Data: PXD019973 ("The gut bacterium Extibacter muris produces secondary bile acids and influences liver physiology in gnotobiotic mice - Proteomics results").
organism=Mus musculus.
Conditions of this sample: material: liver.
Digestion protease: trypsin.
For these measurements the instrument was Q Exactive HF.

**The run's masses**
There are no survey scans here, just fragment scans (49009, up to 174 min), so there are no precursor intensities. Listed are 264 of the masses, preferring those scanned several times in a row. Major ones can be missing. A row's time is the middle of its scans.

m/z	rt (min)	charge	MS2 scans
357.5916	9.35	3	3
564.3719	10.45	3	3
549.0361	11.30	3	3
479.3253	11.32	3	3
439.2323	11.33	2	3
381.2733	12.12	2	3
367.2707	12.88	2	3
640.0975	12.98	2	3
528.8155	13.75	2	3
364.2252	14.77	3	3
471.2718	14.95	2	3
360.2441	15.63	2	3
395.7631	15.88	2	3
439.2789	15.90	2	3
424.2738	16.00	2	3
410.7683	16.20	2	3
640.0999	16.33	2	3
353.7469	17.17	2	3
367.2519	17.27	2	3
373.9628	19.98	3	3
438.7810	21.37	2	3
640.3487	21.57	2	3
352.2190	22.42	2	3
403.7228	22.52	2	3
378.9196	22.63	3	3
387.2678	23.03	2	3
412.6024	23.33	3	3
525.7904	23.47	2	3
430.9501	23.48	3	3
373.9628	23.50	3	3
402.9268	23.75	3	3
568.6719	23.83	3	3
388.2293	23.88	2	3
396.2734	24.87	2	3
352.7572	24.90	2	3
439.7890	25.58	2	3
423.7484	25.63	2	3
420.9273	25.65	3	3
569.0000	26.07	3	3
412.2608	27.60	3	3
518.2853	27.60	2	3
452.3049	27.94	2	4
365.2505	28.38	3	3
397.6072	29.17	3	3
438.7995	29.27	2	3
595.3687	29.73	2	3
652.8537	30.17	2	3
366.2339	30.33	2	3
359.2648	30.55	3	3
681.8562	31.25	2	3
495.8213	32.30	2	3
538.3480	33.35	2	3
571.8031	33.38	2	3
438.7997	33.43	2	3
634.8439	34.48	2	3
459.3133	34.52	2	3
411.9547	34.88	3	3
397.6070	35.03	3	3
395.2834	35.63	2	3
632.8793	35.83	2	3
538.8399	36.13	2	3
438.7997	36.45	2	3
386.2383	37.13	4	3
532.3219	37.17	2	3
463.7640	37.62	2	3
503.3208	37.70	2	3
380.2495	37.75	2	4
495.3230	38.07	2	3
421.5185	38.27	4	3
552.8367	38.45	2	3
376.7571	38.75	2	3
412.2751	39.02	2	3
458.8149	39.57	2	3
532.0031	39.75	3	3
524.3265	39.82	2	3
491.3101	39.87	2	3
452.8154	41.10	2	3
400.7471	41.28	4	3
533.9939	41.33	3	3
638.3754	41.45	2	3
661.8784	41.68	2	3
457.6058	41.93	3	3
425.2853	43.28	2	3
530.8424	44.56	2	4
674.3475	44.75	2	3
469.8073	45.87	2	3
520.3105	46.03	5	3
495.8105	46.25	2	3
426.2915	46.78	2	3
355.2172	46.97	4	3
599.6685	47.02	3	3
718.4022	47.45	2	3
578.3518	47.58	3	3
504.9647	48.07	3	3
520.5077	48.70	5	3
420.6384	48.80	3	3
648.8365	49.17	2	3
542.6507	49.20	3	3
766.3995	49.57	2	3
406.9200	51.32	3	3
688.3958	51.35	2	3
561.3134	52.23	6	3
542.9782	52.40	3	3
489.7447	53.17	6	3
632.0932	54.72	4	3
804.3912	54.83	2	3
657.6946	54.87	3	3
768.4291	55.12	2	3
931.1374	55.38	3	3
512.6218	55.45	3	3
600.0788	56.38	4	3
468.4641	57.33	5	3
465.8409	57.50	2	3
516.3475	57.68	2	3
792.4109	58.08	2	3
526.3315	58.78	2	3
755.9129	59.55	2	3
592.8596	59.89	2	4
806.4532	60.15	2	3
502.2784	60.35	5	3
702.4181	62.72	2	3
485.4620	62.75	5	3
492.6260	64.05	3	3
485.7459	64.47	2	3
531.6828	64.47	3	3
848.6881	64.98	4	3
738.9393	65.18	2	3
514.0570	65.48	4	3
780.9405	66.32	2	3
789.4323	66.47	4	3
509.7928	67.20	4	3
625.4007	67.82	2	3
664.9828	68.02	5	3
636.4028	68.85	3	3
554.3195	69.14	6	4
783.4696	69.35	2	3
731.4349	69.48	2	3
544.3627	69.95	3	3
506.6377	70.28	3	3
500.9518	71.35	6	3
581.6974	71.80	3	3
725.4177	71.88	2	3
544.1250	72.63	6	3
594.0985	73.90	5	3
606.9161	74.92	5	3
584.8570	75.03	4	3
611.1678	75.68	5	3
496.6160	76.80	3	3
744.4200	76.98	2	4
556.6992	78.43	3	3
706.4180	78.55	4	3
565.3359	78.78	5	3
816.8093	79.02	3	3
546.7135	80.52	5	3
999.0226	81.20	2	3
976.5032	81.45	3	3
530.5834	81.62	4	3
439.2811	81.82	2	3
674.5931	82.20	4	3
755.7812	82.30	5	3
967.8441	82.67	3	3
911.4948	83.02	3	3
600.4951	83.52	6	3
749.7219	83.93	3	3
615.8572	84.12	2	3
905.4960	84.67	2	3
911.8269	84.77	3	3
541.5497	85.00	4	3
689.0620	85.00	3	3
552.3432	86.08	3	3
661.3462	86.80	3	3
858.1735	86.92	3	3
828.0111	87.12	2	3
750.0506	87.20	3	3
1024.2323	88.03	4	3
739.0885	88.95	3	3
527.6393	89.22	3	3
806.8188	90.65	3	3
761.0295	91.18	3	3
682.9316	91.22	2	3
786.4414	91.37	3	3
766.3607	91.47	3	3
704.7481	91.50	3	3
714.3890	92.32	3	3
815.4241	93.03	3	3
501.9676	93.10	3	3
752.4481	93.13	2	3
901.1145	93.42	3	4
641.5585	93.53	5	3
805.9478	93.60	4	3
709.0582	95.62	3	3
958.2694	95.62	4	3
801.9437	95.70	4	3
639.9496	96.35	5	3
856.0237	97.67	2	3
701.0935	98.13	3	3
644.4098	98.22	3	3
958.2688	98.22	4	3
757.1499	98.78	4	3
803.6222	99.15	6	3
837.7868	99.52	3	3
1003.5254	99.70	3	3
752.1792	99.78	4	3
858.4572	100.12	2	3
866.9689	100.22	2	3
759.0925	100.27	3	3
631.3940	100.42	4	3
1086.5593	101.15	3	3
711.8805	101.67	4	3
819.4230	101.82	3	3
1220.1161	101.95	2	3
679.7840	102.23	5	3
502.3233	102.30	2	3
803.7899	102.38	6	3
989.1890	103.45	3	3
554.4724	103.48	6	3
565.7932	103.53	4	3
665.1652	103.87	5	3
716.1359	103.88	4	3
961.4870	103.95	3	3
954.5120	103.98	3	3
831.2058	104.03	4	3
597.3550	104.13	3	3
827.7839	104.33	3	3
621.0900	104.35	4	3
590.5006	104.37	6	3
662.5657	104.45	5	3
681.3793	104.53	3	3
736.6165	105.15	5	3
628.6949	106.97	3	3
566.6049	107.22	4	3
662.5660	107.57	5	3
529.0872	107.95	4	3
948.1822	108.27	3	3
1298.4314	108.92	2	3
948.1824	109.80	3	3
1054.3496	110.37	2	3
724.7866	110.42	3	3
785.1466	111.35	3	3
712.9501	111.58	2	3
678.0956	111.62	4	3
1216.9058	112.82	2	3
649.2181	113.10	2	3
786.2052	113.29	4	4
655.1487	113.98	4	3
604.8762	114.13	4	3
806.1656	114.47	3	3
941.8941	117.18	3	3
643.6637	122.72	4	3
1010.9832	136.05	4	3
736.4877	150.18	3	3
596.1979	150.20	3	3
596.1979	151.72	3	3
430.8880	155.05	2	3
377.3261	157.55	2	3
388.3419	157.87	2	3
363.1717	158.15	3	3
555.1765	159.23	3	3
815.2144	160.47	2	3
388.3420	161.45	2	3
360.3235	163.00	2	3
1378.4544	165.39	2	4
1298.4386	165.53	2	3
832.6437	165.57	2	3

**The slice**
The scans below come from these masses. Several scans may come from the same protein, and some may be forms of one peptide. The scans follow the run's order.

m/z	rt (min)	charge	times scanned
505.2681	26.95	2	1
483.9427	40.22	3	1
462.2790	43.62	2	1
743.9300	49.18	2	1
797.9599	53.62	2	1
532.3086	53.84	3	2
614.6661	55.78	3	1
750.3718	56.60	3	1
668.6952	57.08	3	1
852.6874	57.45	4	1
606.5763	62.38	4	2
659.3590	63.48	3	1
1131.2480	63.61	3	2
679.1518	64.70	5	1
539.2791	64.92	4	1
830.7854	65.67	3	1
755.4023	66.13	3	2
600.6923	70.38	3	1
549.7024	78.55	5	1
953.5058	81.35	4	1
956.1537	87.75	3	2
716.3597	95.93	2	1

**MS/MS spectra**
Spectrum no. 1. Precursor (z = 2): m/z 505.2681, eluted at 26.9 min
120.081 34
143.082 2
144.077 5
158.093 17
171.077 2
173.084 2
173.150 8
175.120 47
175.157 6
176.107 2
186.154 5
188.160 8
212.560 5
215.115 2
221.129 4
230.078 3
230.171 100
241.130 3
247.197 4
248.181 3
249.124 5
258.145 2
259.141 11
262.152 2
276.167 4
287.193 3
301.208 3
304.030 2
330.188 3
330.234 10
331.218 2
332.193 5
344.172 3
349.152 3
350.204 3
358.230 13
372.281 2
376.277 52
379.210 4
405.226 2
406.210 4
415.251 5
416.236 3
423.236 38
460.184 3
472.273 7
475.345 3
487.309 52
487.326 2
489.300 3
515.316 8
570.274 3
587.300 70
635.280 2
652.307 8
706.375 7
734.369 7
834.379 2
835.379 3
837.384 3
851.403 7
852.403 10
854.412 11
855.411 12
Leading candidate: (+229.16)-QGGDFTR
How sure: confident, 99%
Fragment matches: [(120.081, "immonium F"), (158.093, "y1-NH3"), (175.120, "y1"), (221.129, "int. FT-CO"), (230.078, "int. GGD"), (230.171, "intact tag"), (249.124, "int. FT"), (259.141, "y2-NH3"), (276.167, "y2"), (330.234, "a1"), (358.230, "b1"), (405.226, "y3-H2O"), (406.210, "y3-NH3"), (415.251, "b2"), (423.236, "y3"), (472.273, "b3"), (570.274, "b4-NH3"), (587.300, "b4"), (635.280, "y6-NH3"), (652.307, "y6"), (706.375, "a5"), (734.369, "b5")]

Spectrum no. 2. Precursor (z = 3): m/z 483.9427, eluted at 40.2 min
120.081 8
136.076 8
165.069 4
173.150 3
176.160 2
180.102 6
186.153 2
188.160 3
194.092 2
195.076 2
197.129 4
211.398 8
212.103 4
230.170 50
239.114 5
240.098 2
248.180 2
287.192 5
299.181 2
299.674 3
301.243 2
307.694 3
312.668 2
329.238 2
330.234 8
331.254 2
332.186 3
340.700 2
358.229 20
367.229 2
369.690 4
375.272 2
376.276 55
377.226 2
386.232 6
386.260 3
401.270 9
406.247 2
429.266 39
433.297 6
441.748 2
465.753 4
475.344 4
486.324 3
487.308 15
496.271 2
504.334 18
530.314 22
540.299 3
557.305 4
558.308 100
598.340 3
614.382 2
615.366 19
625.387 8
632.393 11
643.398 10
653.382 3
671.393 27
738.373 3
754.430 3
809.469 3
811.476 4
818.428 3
Leading candidate: (+229.16)-GAAELM(+15.99)QQK(+229.16)
How sure: confident, 99%
Fragment matches: [(230.170, "intact tag"), (287.192, "b1"), (330.234, "a2"), (358.229, "b2"), (376.276, "y1"), (401.270, "a3"), (429.266, "b3"), (486.324, "y2-H2O"), (487.308, "y2-NH3"), (504.334, "y2"), (530.314, "a4"), (540.299, "b4-H2O"), (558.308, "b4"), (614.382, "y3-H2O"), (615.366, "y3-NH3"), (632.393, "y3"), (643.398, "a5"), (653.382, "b5-H2O"), (671.393, "b5"), (754.430, "b6-CH4SO"), (818.428, "b6")]

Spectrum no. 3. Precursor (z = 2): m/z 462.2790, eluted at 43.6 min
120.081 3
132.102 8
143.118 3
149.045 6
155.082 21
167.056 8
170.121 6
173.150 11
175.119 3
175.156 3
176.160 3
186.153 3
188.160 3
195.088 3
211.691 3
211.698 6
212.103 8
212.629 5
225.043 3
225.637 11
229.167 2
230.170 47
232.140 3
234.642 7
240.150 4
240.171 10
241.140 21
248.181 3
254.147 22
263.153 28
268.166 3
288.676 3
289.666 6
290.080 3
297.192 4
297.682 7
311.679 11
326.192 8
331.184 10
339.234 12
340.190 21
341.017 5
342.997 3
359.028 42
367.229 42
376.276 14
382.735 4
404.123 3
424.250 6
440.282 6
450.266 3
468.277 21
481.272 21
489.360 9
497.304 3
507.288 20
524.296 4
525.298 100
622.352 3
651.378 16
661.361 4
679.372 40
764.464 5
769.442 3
Leading candidate: (+229.16)-HTGPGIL
How sure: confident, 98%
Fragment matches: [(132.102, "y1"), (155.082, "int. GP"), (212.103, "int. GPG"), (230.170, "intact tag"), (268.166, "int. PGI"), (311.679, "b4^2"), (331.184, "b5-H2O^2"), (339.234, "a1"), (340.190, "b5^2"), (367.229, "b1"), (440.282, "a2"), (450.266, "b2-H2O"), (468.277, "b2"), (497.304, "a3"), (507.288, "b3-H2O"), (525.298, "b3"), (622.352, "b4"), (651.378, "a5"), (661.361, "b5-H2O"), (679.372, "b5")]

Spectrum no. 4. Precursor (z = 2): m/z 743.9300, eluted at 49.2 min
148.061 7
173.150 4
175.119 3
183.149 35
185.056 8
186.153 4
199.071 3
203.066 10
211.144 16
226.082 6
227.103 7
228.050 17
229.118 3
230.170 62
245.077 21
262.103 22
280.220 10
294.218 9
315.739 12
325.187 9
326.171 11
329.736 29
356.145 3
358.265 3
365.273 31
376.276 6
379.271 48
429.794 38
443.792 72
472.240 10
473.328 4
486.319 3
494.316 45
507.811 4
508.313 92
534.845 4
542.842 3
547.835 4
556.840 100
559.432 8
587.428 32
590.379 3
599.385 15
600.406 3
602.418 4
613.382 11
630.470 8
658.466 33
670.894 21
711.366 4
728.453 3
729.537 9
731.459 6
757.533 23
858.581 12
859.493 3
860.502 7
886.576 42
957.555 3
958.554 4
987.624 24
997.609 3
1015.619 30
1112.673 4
Leading candidate: (+229.16)-K(+229.16)AVEEPLNE
How sure: confident, 99%
Fragment matches: [(148.061, "y1"), (183.149, "int. PL-CO"), (211.144, "int. PL"), (227.103, "int. EP"), (229.118, "int. VE"), (230.170, "intact tag"), (245.077, "y2-NH3"), (262.103, "y2"), (325.187, "int. PLN"), (356.145, "int. EEP"), (443.792, "b4^2"), (472.240, "y4"), (508.313, "b5^2"), (547.835, "b6-H2O^2"), (556.840, "b6^2"), (559.432, "a1"), (587.428, "b1"), (613.382, "b7^2"), (630.470, "a2"), (658.466, "b2"), (729.537, "a3"), (757.533, "b3"), (858.581, "a4"), (886.576, "b4"), (987.624, "a5"), (997.609, "b5-H2O"), (1015.619, "b5"), (1112.673, "b6")]

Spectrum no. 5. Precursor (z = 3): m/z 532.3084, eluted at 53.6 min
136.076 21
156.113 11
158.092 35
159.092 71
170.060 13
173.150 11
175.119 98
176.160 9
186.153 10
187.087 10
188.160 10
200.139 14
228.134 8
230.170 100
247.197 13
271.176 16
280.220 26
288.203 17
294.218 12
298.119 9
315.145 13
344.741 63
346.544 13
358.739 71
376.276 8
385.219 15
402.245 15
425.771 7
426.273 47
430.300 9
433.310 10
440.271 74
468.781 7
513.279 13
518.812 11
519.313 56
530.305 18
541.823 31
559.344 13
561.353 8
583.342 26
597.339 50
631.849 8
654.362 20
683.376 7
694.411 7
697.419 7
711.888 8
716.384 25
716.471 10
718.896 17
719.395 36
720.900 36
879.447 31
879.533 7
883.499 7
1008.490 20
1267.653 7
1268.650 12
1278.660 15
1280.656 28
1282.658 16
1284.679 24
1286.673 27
Leading candidate: (+229.16)-K(+229.16)EYWQNLR
How sure: confident, 99%
Fragment matches: [(136.076, "immonium Y"), (158.092, "y1-NH3"), (159.092, "immonium W"), (175.119, "y1"), (200.139, "int. NL-CO"), (228.134, "int. NL"), (230.170, "intact tag"), (271.176, "y2-NH3"), (288.203, "y2"), (294.218, "b1^2"), (315.145, "int. WQ"), (358.739, "b2^2"), (385.219, "y3-NH3"), (402.245, "y3"), (440.271, "b3^2"), (513.279, "y4-NH3"), (530.305, "y4"), (597.339, "b5^2"), (654.362, "b6^2"), (716.384, "y5"), (716.471, "b2"), (879.447, "y6"), (879.533, "b3"), (1008.490, "y7")]

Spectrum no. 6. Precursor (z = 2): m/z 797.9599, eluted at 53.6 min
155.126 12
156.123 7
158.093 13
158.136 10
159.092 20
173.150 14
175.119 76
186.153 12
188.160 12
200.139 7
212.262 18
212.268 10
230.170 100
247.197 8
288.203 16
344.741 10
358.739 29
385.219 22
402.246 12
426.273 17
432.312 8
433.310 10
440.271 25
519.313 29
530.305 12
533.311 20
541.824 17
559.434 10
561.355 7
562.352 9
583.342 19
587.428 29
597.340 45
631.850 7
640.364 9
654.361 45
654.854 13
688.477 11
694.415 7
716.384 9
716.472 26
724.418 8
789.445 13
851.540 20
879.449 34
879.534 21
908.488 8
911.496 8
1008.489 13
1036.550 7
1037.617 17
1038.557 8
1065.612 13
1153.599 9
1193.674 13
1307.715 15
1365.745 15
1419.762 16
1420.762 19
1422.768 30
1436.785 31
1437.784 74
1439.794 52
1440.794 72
The same neutral mass as scan 5, in a different charge state and at about the same time. Shared peaks include scan 5's b6^2, y1, y2, y3, y4, y5, y6 and y7.
Leading candidate: (+229.16)-K(+229.16)EYWQNLR
How sure: confident, 99%
Fragment matches: [(158.093, "y1-NH3"), (159.092, "immonium W"), (175.119, "y1"), (230.170, "intact tag"), (288.203, "y2"), (385.219, "y3-NH3"), (402.246, "y3"), (530.305, "y4"), (533.311, "b4^2"), (559.434, "a1"), (587.428, "b1"), (597.340, "b5^2"), (654.361, "b6^2"), (688.477, "a2"), (716.384, "y5"), (716.472, "b2"), (789.445, "p-NH3^2"), (851.540, "a3"), (879.449, "y6"), (879.534, "b3"), (1008.489, "y7"), (1037.617, "a4"), (1065.612, "b4"), (1193.674, "b5"), (1307.715, "b6")]

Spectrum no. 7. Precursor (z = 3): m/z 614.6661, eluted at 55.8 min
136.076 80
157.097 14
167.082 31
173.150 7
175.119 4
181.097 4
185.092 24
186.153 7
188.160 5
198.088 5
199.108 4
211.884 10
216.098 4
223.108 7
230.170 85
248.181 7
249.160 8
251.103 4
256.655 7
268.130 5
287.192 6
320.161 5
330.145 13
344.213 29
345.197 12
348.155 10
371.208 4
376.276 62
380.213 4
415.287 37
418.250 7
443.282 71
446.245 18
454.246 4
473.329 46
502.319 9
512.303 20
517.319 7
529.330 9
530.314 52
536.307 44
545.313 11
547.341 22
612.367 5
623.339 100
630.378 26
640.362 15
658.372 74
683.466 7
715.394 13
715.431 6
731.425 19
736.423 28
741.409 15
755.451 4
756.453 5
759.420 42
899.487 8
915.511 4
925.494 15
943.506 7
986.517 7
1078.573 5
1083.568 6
Leading candidate: (+229.16)-GGVSQTPSYLSC(+57.02)K(+229.16)
How sure: confident, 99%
Fragment matches: [(136.076, "immonium Y"), (157.097, "int. GV"), (167.082, "int. PS-H2O"), (181.097, "int. TP-H2O"), (185.092, "int. PS"), (198.088, "int. SQ-H2O"), (199.108, "int. TP"), (216.098, "int. SQ"), (223.108, "int. SY-CO"), (230.170, "intact tag"), (251.103, "int. SY"), (287.192, "b1"), (330.145, "int. PSY-H2O"), (344.213, "b2"), (348.155, "int. PSY"), (376.276, "y1"), (415.287, "a3"), (443.282, "b3"), (502.319, "a4"), (512.303, "b4-H2O"), (530.314, "b4"), (536.307, "y2"), (623.339, "y3"), (630.378, "a5"), (640.362, "b5-H2O"), (658.372, "b5"), (731.425, "a6"), (736.423, "y4"), (741.409, "b6-H2O"), (759.420, "b6"), (899.487, "y5"), (915.511, "a8"), (925.494, "b8-H2O"), (943.506, "b8"), (986.517, "y6"), (1083.568, "y7")]

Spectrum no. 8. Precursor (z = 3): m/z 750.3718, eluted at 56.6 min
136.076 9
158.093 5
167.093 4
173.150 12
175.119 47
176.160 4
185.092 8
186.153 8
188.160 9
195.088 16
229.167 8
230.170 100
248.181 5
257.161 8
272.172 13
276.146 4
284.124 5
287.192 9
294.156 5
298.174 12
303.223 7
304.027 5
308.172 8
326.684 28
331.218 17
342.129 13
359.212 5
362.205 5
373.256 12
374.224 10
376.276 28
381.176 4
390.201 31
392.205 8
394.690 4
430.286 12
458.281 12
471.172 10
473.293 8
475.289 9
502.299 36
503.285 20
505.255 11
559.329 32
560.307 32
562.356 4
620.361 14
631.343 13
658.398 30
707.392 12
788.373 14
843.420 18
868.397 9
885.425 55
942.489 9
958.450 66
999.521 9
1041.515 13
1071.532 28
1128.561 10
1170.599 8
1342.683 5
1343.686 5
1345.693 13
Leading candidate: (+229.16)-C(+57.02)IGPEGDLHGVPPGEC(+57.02)AVR
How sure: confident, 99%
Fragment matches: [(158.093, "y1-NH3"), (175.119, "y1"), (230.170, "intact tag"), (257.161, "y2-NH3"), (284.124, "int. GPE"), (294.156, "int. HGV"), (308.172, "int. LHG"), (362.205, "a1"), (381.176, "int. PPGE"), (390.201, "b1"), (394.690, "y7^2"), (475.289, "a2"), (503.285, "b2"), (505.255, "y4"), (560.307, "b3"), (788.373, "y7"), (843.420, "b6"), (868.397, "y8-NH3"), (885.425, "y8"), (958.450, "b7"), (1041.515, "y10"), (1071.532, "b8")]

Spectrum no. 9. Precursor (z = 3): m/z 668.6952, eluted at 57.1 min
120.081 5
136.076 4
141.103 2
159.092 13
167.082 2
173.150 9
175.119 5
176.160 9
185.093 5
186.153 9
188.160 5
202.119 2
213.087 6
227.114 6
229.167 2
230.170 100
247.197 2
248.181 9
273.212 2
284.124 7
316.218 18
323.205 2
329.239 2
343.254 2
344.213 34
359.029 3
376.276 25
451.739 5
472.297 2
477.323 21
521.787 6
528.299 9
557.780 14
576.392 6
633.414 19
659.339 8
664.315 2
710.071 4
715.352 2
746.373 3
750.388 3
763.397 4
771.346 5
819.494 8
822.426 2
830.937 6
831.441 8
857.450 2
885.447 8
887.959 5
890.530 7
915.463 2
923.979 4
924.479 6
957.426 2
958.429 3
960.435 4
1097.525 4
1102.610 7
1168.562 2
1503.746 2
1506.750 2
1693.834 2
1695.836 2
Leading candidate: (+229.16)-NPSMSRPDAWGVTK(+229.16)
How sure: confident, 99%
Fragment matches: [(159.092, "immonium W"), (167.082, "int. PS-H2O"), (185.093, "int. PS"), (213.087, "int. PD"), (230.170, "intact tag"), (284.124, "int. PDA"), (316.218, "a1"), (344.213, "b1"), (376.276, "y1"), (451.739, "b6^2"), (477.323, "y2"), (528.299, "b3"), (557.780, "b8^2"), (576.392, "y3"), (633.414, "y4"), (659.339, "b4"), (746.373, "b5"), (819.494, "y5"), (822.426, "y13-NH3^2"), (830.937, "y13^2"), (831.441, "y13^2 13C"), (885.447, "b6-NH3"), (890.530, "y6"), (1097.525, "b8-NH3"), (1102.610, "y8"), (1168.562, "b9-NH3")]

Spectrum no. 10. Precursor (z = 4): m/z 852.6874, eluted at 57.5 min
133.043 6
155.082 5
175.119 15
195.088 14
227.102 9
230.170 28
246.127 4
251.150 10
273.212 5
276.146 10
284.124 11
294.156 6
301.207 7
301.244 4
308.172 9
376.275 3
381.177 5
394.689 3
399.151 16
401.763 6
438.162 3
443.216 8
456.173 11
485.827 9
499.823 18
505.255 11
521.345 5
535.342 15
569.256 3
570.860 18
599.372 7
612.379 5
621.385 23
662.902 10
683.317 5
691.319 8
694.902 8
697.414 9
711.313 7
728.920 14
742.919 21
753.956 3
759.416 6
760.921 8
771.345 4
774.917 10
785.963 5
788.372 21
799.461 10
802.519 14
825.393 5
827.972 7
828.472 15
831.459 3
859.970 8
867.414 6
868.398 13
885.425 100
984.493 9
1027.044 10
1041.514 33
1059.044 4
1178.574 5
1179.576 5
Compared with scan 8, the neutral mass is about 1158.63 Da heavier. The peaks in common include scan 8's y1, y4, y7, y7^2, y8 and y10.
Leading candidate: (+229.16)-ASGK(+229.16)PVAATM(+15.99)C(+57.02)IGPEGDLHGVPPGEC(+57.02)AVR
How sure: confident, 99%
Fragment matches: [(133.043, "immonium C(cam)"), (155.082, "int. GP"), (175.119, "y1"), (195.088, "int. HG"), (227.102, "int. PE"), (230.170, "intact tag"), (251.150, "int. LH"), (273.212, "a1"), (284.124, "int. GPE"), (294.156, "int. HGV"), (301.207, "b1"), (308.172, "int. LHG"), (381.177, "int. PPGE"), (394.689, "y7^2"), (399.151, "int. PEGD"), (401.763, "b4^2"), (443.216, "y8^2"), (499.823, "b6^2"), (505.255, "y4"), (535.342, "b7^2"), (570.860, "b8^2"), (599.372, "int. SGK(+229.16)P"), (612.379, "b9-H2O^2"), (621.385, "b9^2"), (691.319, "y6"), (694.902, "b10^2"), (771.345, "y7-NH3"), (774.917, "b11^2"), (788.372, "y7"), (802.519, "b4"), (831.459, "b12^2"), (859.970, "b13^2"), (867.414, "y8-H2O"), (868.398, "y8-NH3"), (885.425, "y8"), (984.493, "y9"), (1041.514, "y10"), (1059.044, "b17^2"), (1178.574, "y11"), (1179.576, "y11 13C")]

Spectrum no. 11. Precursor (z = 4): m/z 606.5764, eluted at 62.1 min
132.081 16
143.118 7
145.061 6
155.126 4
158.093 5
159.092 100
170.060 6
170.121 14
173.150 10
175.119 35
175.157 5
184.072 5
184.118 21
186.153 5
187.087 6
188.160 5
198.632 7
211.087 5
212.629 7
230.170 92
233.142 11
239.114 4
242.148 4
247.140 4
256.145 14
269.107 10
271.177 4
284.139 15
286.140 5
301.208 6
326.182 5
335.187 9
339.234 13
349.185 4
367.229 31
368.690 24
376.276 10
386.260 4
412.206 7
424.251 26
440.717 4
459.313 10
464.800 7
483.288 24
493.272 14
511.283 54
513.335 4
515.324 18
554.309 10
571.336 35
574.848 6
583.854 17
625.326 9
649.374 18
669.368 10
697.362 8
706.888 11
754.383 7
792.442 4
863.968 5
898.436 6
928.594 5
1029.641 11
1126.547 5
Leading candidate: (+229.16)-HGSWGSGLDMHTK(+229.16)PWIR
How sure: confident, 99%
Fragment matches: [(145.061, "int. GS"), (158.093, "y1-NH3"), (159.092, "immonium W"), (175.119, "y1"), (184.118, "b1^2"), (212.629, "b2^2"), (230.170, "intact tag"), (239.114, "int. HT"), (247.140, "b3-H2O^2"), (256.145, "b3^2"), (269.107, "int. MH"), (271.177, "y2-NH3"), (284.139, "int. PW"), (286.140, "int. GLD"), (339.234, "a1"), (349.185, "b4^2"), (367.229, "b1"), (368.690, "b5-H2O^2"), (412.206, "b6-H2O^2"), (424.251, "b2"), (440.717, "b7-H2O^2"), (459.313, "int. TK(+229.16)"), (464.800, "y5^2"), (483.288, "a3"), (493.272, "b3-H2O"), (511.283, "b3"), (515.324, "y6^2"), (554.309, "y4-NH3"), (571.336, "y4"), (574.848, "y7-H2O^2"), (583.854, "y7^2"), (649.374, "y8^2"), (669.368, "a4"), (697.362, "b4"), (706.888, "y9^2"), (754.383, "b5"), (863.968, "y13^2"), (898.436, "b7"), (928.594, "y5"), (1029.641, "y6"), (1126.547, "b9")]

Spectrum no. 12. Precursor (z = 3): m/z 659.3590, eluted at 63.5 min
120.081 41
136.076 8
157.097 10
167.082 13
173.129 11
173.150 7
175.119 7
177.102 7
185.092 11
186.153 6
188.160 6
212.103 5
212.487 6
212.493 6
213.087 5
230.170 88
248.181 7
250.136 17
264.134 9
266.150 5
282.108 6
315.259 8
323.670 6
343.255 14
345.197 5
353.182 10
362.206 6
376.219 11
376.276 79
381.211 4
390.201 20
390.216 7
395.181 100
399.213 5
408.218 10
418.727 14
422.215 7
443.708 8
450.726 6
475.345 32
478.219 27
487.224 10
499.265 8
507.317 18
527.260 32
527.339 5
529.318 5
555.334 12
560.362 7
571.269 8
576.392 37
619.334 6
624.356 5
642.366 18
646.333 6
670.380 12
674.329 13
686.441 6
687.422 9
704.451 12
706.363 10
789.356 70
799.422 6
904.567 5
Leading candidate: (+229.16)-C(+57.02)HFDPSVSLQTVK(+229.16)
How sure: confident, 99%
Fragment matches: [(120.081, "immonium F"), (157.097, "int. PS-CO"), (167.082, "int. PS-H2O"), (185.092, "int. PS"), (213.087, "int. DP"), (230.170, "intact tag"), (264.134, "b2^2"), (362.206, "a1"), (376.276, "y1"), (390.201, "b1"), (395.181, "b4^2"), (443.708, "b5^2"), (475.345, "y2"), (478.219, "b6-H2O^2"), (487.224, "b6^2"), (499.265, "a2"), (527.260, "b2"), (571.269, "b8-H2O^2"), (576.392, "y3"), (646.333, "a3"), (674.329, "b3"), (686.441, "y4-H2O"), (687.422, "y4-NH3"), (704.451, "y4"), (789.356, "b4"), (904.567, "y6")]

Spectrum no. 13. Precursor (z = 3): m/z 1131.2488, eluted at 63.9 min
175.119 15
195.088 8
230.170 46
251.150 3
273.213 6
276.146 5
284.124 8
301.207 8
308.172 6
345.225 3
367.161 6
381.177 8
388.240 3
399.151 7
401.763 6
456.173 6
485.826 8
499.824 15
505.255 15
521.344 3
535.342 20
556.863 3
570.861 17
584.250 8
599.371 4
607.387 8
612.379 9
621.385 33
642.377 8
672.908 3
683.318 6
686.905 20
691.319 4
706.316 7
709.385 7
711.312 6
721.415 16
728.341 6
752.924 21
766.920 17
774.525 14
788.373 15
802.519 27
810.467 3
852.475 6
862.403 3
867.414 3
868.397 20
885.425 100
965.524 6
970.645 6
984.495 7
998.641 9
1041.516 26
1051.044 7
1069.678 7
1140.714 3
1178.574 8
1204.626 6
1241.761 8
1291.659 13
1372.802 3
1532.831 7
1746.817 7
Against scan 10, the neutral mass is about 16.00 Da lighter. The peaks in common include scan 10's y1, y4, y6, y7, y8, y9, y10 and y11. Moved by the same mass, divided by the ion's charge: that scan's b10^2 to 686.905, b11^2 to 766.920, b17^2 to 1051.044.
Leading candidate: (+229.16)-ASGK(+229.16)PVAATMC(+57.02)IGPEGDLHGVPPGEC(+57.02)AVR
How sure: confident, 99%
Fragment matches: [(175.119, "y1"), (195.088, "int. HG"), (230.170, "intact tag"), (251.150, "int. LH"), (273.213, "a1"), (284.124, "int. GPE"), (301.207, "b1"), (308.172, "int. LHG"), (345.225, "y3"), (381.177, "int. PPGE"), (388.240, "b2"), (399.151, "int. PEGD"), (401.763, "b4^2"), (499.824, "b6^2"), (505.255, "y4"), (535.342, "b7^2"), (570.861, "b8^2"), (599.371, "int. SGK(+229.16)P"), (612.379, "b9-H2O^2"), (621.385, "b9^2"), (686.905, "b10^2"), (691.319, "y6"), (766.920, "b11^2"), (774.525, "a4"), (788.373, "y7"), (802.519, "b4"), (867.414, "y8-H2O"), (868.397, "y8-NH3"), (885.425, "y8"), (970.645, "a6"), (984.495, "y9"), (998.641, "b6"), (1041.516, "y10"), (1051.044, "b17^2"), (1069.678, "b7"), (1140.714, "b8"), (1178.574, "y11"), (1204.626, "b20^2"), (1241.761, "b9"), (1291.659, "y12"), (1372.802, "b10"), (1532.831, "b11"), (1746.817, "y17")]

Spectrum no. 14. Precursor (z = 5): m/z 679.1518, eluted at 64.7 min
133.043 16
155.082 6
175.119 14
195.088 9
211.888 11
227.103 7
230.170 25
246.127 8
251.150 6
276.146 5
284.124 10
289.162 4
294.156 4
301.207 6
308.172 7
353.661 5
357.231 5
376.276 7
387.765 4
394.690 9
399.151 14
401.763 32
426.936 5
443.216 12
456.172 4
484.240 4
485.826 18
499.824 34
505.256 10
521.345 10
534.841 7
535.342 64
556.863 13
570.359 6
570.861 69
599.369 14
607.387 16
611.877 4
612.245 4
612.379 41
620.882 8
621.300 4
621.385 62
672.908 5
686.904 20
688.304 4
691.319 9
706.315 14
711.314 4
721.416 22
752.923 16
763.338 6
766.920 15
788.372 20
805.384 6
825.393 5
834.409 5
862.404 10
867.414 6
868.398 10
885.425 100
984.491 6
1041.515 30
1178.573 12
Same neutral mass as scan 13, in a different charge state. The peaks in common include that scan's y1, y4, y6, y7, y8, y9, y10 and y11.
Leading candidate: (+229.16)-ASGK(+229.16)PVAATMC(+57.02)IGPEGDLHGVPPGEC(+57.02)AVR
How sure: confident, 99%
Fragment matches: [(133.043, "immonium C(cam)"), (155.082, "int. GP"), (175.119, "y1"), (195.088, "int. HG"), (227.103, "int. PE"), (230.170, "intact tag"), (251.150, "int. LH"), (284.124, "int. GPE"), (294.156, "int. HGV"), (301.207, "b1"), (308.172, "int. LHG"), (394.690, "y7^2"), (399.151, "int. PEGD"), (401.763, "b4^2"), (443.216, "y8^2"), (484.240, "y9-NH3^2"), (499.824, "b6^2"), (505.256, "y4"), (535.342, "b7^2"), (570.861, "b8^2"), (599.369, "int. SGK(+229.16)P"), (612.245, "int. PPGEC(+57.02)A"), (612.379, "b9-H2O^2"), (621.385, "b9^2"), (686.904, "b10^2"), (691.319, "y6"), (766.920, "b11^2"), (788.372, "y7"), (867.414, "y8-H2O"), (868.398, "y8-NH3"), (885.425, "y8"), (984.491, "y9"), (1041.515, "y10"), (1178.573, "y11")]

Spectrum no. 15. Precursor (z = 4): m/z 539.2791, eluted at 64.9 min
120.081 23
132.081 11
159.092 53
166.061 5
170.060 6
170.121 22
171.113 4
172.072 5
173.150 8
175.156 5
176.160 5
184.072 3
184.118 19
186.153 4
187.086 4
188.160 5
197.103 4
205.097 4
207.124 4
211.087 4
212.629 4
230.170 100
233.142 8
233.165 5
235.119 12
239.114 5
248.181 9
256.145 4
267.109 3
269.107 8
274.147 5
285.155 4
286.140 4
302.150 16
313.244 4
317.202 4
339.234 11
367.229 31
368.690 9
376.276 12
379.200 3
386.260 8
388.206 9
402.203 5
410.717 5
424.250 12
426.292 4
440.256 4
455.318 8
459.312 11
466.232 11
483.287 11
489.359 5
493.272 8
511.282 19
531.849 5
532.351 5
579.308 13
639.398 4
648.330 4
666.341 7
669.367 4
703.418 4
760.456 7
Compared with scan 11, the neutral mass is about 269.19 Da lighter. Shared peaks include that scan's b1, b1^2, b2, b2^2, b3 and b3^2. Shifted by that mass: scan 11's y4 to 302.150 (y2 here), y6 to 760.456 (y4 here).
Leading candidate: (+229.16)-HGSWGSGLDMHTK(+229.16)PW
How sure: possible, 60%
Alternatives: another sequence or form (possible, 40%)
Fragment matches: [(159.092, "immonium W"), (184.118, "b1^2"), (187.086, "y1-H2O"), (205.097, "y1"), (212.629, "b2^2"), (230.170, "intact tag"), (256.145, "b3^2"), (286.140, "int. GLD"), (302.150, "y2"), (339.234, "a1"), (367.229, "b1"), (368.690, "b5-H2O^2"), (424.250, "b2"), (440.256, "y5-H2O^2"), (483.287, "a3"), (493.272, "b3-H2O"), (511.282, "b3"), (760.456, "y4")]

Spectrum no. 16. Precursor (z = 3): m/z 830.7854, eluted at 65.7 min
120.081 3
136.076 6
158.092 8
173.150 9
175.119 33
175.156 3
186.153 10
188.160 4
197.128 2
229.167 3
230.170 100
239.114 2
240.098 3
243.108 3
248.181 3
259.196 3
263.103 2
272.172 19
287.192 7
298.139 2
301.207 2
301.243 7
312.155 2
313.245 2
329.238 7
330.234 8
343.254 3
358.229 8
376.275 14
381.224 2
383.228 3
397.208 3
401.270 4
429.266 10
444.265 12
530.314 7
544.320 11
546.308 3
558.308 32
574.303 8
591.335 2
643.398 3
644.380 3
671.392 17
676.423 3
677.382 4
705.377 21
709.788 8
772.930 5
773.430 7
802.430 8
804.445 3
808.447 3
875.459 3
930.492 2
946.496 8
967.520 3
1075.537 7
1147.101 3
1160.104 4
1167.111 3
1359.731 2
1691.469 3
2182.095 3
Relative to scan 2, this peptide measures about 1040.53 Da heavier. Shared peaks include that scan's b1, b2, b3, b4 and b5.
Leading candidate: (+229.16)-GAAELMQQK(+229.16)EATTEQQLR
How sure: confident, 99%
Fragment matches: [(158.092, "y1-NH3"), (175.119, "y1"), (230.170, "intact tag"), (259.196, "a1"), (287.192, "b1"), (330.234, "a2"), (358.229, "b2"), (401.270, "a3"), (429.266, "b3"), (530.314, "a4"), (544.320, "y4"), (558.308, "b4"), (643.398, "a5"), (671.392, "b5"), (772.930, "b10^2"), (773.430, "b10^2 13C"), (802.430, "b6"), (808.447, "b11^2"), (875.459, "y7"), (930.492, "b7"), (946.496, "y8"), (1075.537, "y9")]

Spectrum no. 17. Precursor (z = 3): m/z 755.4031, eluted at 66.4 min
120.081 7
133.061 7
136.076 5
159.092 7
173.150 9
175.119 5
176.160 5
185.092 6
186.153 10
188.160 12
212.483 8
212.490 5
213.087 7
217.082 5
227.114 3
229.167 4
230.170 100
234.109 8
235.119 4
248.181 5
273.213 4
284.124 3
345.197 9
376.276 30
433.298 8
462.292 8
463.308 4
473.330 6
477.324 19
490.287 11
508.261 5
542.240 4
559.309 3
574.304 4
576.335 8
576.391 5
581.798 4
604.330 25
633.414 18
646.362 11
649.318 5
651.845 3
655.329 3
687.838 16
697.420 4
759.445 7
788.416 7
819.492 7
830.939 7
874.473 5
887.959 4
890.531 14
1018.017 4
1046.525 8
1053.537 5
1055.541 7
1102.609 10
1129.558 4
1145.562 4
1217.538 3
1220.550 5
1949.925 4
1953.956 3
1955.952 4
Against scan 9, this peptide measures about 260.12 Da heavier. Recurring here: that scan's y1, y2, y3, y4, y5, y6, y8 and y13^2. Shifted by that mass, divided by the ion's charge: scan 9's b1 to 604.330 (b3 here), b3 to 788.416 (b5 here), b6^2 to 581.798 (b8^2 here), b8^2 to 687.838 (b10^2 here).
Leading candidate: (+229.16)-PYNPSMSRPDAWGVTK(+229.16)
How sure: confident, 99%
Fragment matches: [(136.076, "immonium Y"), (159.092, "immonium W"), (230.170, "intact tag"), (284.124, "int. PDA"), (376.276, "y1"), (462.292, "a2"), (477.324, "y2"), (490.287, "b2"), (576.335, "a3"), (576.391, "y3"), (581.798, "b8^2"), (604.330, "b3"), (633.414, "y4"), (687.838, "b10^2"), (788.416, "b5"), (819.492, "y5"), (830.939, "y13^2"), (887.959, "y14^2"), (890.531, "y6"), (1102.609, "y8"), (1145.562, "b8-NH3")]

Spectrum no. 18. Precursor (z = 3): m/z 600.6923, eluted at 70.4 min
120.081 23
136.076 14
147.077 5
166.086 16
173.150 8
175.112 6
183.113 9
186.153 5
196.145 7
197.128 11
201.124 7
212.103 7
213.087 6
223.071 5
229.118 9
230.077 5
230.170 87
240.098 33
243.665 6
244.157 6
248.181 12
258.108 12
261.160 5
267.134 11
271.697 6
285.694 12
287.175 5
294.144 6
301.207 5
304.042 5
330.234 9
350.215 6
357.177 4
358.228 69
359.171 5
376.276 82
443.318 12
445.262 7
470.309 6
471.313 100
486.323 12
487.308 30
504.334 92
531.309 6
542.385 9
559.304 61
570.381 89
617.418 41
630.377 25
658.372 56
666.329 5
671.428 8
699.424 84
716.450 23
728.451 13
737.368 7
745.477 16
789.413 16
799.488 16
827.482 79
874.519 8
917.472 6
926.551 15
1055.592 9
Leading candidate: (+229.16)-QLVEQVEQIQK(+229.16)
How sure: confident, 99%
Fragment matches: [(201.124, "int. VE-CO"), (229.118, "int. VE"), (230.170, "intact tag"), (240.098, "int. EQ-H2O"), (244.157, "y2-NH3^2"), (258.108, "int. EQ"), (330.234, "a1"), (357.177, "int. VEQ"), (358.228, "b1"), (376.276, "y1"), (443.318, "a2"), (471.313, "b2"), (486.323, "y2-H2O"), (487.308, "y2-NH3"), (504.334, "y2"), (542.385, "a3"), (570.381, "b3"), (617.418, "y3"), (671.428, "a4"), (699.424, "b4"), (728.451, "y4-NH3"), (745.477, "y4"), (799.488, "a5"), (827.482, "b5"), (874.519, "y5"), (926.551, "b6"), (1055.592, "b7")]

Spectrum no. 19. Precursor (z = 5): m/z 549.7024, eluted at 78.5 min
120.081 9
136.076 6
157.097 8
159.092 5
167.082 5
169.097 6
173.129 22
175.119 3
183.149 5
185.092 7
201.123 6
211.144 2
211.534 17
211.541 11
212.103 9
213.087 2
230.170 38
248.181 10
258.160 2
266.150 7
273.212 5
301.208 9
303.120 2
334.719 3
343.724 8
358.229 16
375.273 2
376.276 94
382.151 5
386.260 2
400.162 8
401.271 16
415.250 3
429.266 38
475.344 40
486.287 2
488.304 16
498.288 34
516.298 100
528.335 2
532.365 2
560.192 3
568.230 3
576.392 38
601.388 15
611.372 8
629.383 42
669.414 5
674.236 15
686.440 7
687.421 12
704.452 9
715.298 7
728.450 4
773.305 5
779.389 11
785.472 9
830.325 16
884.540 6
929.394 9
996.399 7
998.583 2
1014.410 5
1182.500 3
Against scan 12, this peptide measures about 768.42 Da heavier. Recurring here: that scan's y1, y2, y3 and y4. Moved by the same mass, divided by the ion's charge: that scan's b4^2 to 779.389 (b13^2 here).
Leading candidate: (+229.16)-AGASIVGVNC(+57.02)HFDPSVSLQTVK(+229.16)
How sure: confident, 99%
Fragment matches: [(120.081, "immonium F"), (157.097, "int. VG"), (167.082, "int. PS-H2O"), (173.129, "int. SI-CO"), (185.092, "int. PS"), (201.123, "int. SI"), (213.087, "int. DP"), (230.170, "intact tag"), (273.212, "a1"), (301.208, "b1"), (343.724, "y4-H2O^2"), (358.229, "b2"), (376.276, "y1"), (400.162, "int. HFD"), (401.271, "a3"), (429.266, "b3"), (475.344, "y2"), (488.304, "a4"), (498.288, "b4-H2O"), (516.298, "b4"), (560.192, "int. C(+57.02)HFD"), (576.392, "y3"), (601.388, "a5"), (611.372, "b5-H2O"), (629.383, "b5"), (686.440, "y4-H2O"), (687.421, "y4-NH3"), (704.452, "y4"), (728.450, "b6"), (779.389, "b13^2"), (785.472, "b7"), (884.540, "b8"), (998.583, "b9")]

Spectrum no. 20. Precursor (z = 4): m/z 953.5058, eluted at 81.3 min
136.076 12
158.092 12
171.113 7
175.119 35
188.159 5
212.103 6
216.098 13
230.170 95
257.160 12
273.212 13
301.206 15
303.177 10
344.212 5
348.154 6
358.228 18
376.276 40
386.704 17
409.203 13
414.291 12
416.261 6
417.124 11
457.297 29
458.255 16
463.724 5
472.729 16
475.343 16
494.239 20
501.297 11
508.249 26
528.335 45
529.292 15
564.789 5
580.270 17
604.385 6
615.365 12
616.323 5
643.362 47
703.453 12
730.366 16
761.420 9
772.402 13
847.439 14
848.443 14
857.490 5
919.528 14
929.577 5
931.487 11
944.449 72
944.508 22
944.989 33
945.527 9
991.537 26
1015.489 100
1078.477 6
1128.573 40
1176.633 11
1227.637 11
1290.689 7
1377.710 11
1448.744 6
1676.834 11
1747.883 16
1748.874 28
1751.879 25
Leading candidate: (+229.16)-QVADEGDALVAGGVSQTPSYLSC(+57.02)K(+229.16)SEVEVK(+229.16)
How sure: probable, 90%
Fragment matches: [(136.076, "immonium Y"), (230.170, "intact tag"), (348.154, "int. PSY"), (358.228, "b1"), (376.276, "y1"), (417.124, "int. DEGD"), (457.297, "b2"), (475.343, "y2"), (528.335, "b3"), (604.385, "y3"), (615.365, "a4"), (643.362, "b4"), (703.453, "y4"), (772.402, "b5"), (919.528, "y6"), (944.449, "b7"), (1015.489, "b8"), (1128.573, "b9"), (1227.637, "b10")]

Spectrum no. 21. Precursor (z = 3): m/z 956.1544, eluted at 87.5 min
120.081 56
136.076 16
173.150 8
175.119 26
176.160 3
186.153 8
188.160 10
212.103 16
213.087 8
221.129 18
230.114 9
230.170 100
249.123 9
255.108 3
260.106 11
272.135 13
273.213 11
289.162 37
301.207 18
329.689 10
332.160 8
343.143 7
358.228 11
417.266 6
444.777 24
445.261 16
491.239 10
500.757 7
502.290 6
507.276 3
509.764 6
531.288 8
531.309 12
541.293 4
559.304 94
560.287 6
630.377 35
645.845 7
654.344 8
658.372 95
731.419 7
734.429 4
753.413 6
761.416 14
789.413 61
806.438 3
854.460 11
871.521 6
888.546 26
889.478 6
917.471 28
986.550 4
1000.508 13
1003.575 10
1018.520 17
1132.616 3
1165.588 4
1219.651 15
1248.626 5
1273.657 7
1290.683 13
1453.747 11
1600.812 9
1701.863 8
Leading candidate: (+229.16)-AGSNVMQTFTFYASEDK(+229.16)LENR
How sure: confident, 99%
Fragment matches: [(120.081, "immonium F"), (136.076, "immonium Y"), (175.119, "y1"), (212.103, "int. QT-H2O"), (221.129, "int. TF-CO"), (230.114, "int. QT"), (230.170, "intact tag"), (249.123, "int. TF"), (260.106, "int. MQ"), (272.135, "y2-NH3"), (273.213, "a1"), (289.162, "y2"), (301.207, "b1"), (358.228, "b2"), (417.266, "a3"), (444.777, "y5^2"), (445.261, "b3"), (502.290, "y6^2"), (531.288, "y4"), (531.309, "a4"), (541.293, "b4-H2O"), (559.304, "b4"), (630.377, "a5"), (645.845, "y9^2"), (658.372, "b5"), (761.416, "a6"), (789.413, "b6"), (871.521, "y5-NH3"), (888.546, "y5"), (889.478, "a7"), (917.471, "b7"), (986.550, "y6-NH3"), (1000.508, "b8-H2O"), (1003.575, "y6"), (1018.520, "b8"), (1132.616, "y7"), (1165.588, "b9"), (1219.651, "y8"), (1248.626, "b10-H2O"), (1273.657, "y9-NH3"), (1290.683, "y9"), (1453.747, "y10"), (1600.812, "y11"), (1701.863, "y12")]

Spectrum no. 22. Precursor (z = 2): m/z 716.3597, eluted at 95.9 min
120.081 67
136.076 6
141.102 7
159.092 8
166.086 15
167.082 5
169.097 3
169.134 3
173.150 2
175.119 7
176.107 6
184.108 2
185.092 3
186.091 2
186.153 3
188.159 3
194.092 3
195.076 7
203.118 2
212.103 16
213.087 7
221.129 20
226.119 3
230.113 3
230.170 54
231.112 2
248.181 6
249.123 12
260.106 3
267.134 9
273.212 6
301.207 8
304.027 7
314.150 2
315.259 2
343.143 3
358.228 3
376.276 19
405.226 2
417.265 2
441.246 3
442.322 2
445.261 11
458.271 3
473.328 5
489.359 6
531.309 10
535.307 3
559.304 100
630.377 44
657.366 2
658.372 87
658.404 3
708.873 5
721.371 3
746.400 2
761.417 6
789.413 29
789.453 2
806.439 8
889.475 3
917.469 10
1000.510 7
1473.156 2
Compared with scan 21, the neutral mass is about 1434.74 Da lighter. Shared peaks include that scan's b1, b2, b3, b4, b5, b6 and b7. Shifted by that mass: that scan's y12 to 267.134 (y2 here).
Leading candidate: (+229.16)-AGSNVMQTFTF
How sure: confident, 99%
Fragment matches: [(120.081, "immonium F"), (166.086, "y1"), (212.103, "int. QT-H2O"), (230.113, "int. QT"), (230.170, "intact tag"), (249.123, "y2-H2O"), (260.106, "int. MQ"), (267.134, "y2"), (273.212, "a1"), (301.207, "b1"), (358.228, "b2"), (417.265, "a3"), (445.261, "b3"), (531.309, "a4"), (559.304, "b4"), (630.377, "a5"), (658.372, "b5"), (761.417, "a6"), (789.413, "b6"), (889.475, "a7"), (917.469, "b7"), (1000.510, "b8-H2O")]

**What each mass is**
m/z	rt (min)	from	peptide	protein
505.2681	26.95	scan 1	(+229.16)-QGGDFTR	Ppia (or a close relative)
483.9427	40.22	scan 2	(+229.16)-GAAELM(+15.99)QQK(+229.16)	Bhmt
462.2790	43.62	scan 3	(+229.16)-HTGPGIL	Ppia (or a close relative)
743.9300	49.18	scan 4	(+229.16)-K(+229.16)AVEEPLNE	Cd47
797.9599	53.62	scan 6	(+229.16)-K(+229.16)EYWQNLR	Bhmt
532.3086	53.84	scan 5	(+229.16)-K(+229.16)EYWQNLR	Bhmt
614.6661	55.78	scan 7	(+229.16)-GGVSQTPSYLSC(+57.02)K(+229.16)	Bhmt
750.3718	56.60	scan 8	(+229.16)-C(+57.02)IGPEGDLHGVPPGEC(+57.02)AVR	Bhmt
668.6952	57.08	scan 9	(+229.16)-NPSMSRPDAWGVTK(+229.16)	Bhmt
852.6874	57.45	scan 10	(+229.16)-ASGK(+229.16)PVAATM(+15.99)C(+57.02)IGPEGDLHGVPPGEC(+57.02)AVR	Bhmt
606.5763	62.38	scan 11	(+229.16)-HGSWGSGLDMHTK(+229.16)PWIR	Bhmt
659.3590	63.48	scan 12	(+229.16)-C(+57.02)HFDPSVSLQTVK(+229.16)	Bhmt
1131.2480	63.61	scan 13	(+229.16)-ASGK(+229.16)PVAATMC(+57.02)IGPEGDLHGVPPGEC(+57.02)AVR	Bhmt
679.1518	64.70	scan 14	(+229.16)-ASGK(+229.16)PVAATMC(+57.02)IGPEGDLHGVPPGEC(+57.02)AVR	Bhmt
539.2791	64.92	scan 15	(+229.16)-HGSWGSGLDMHTK(+229.16)PW (uncertain)	Bhmt, if the peptide is right
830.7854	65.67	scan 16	(+229.16)-GAAELMQQK(+229.16)EATTEQQLR	Bhmt
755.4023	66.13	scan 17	(+229.16)-PYNPSMSRPDAWGVTK(+229.16)	Bhmt
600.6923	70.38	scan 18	(+229.16)-QLVEQVEQIQK(+229.16)	Tmed9
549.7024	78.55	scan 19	(+229.16)-AGASIVGVNC(+57.02)HFDPSVSLQTVK(+229.16)	Bhmt
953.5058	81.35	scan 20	(+229.16)-QVADEGDALVAGGVSQTPSYLSC(+57.02)K(+229.16)SEVEVK(+229.16)	Bhmt
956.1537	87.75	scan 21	(+229.16)-AGSNVMQTFTFYASEDK(+229.16)LENR	Bhmt
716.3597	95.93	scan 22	(+229.16)-AGSNVMQTFTF	Bhmt

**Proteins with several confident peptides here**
- Scans 1 and 3: 2 peptides of Peptidyl-prolyl cis-trans isomerase A (Ppia, P17742). These scans cover residues 63-69 and 92-98 of its 164 residues. Each could also come from a close relative.
- Scans 2, 5, 6, 7, 8, 9, 10, 11, 12, 13, 14, 16, 17, 19, 20, 21 and 22: 14 peptides of Betaine--homocysteine S-methyltransferase 1 (Bhmt, O35490). These scans cover residues 66-86, 109-138, 176-204, 208-229, 328-344, 349-356 and 362-395 of its 407 residues. Scan 15 may belong here too.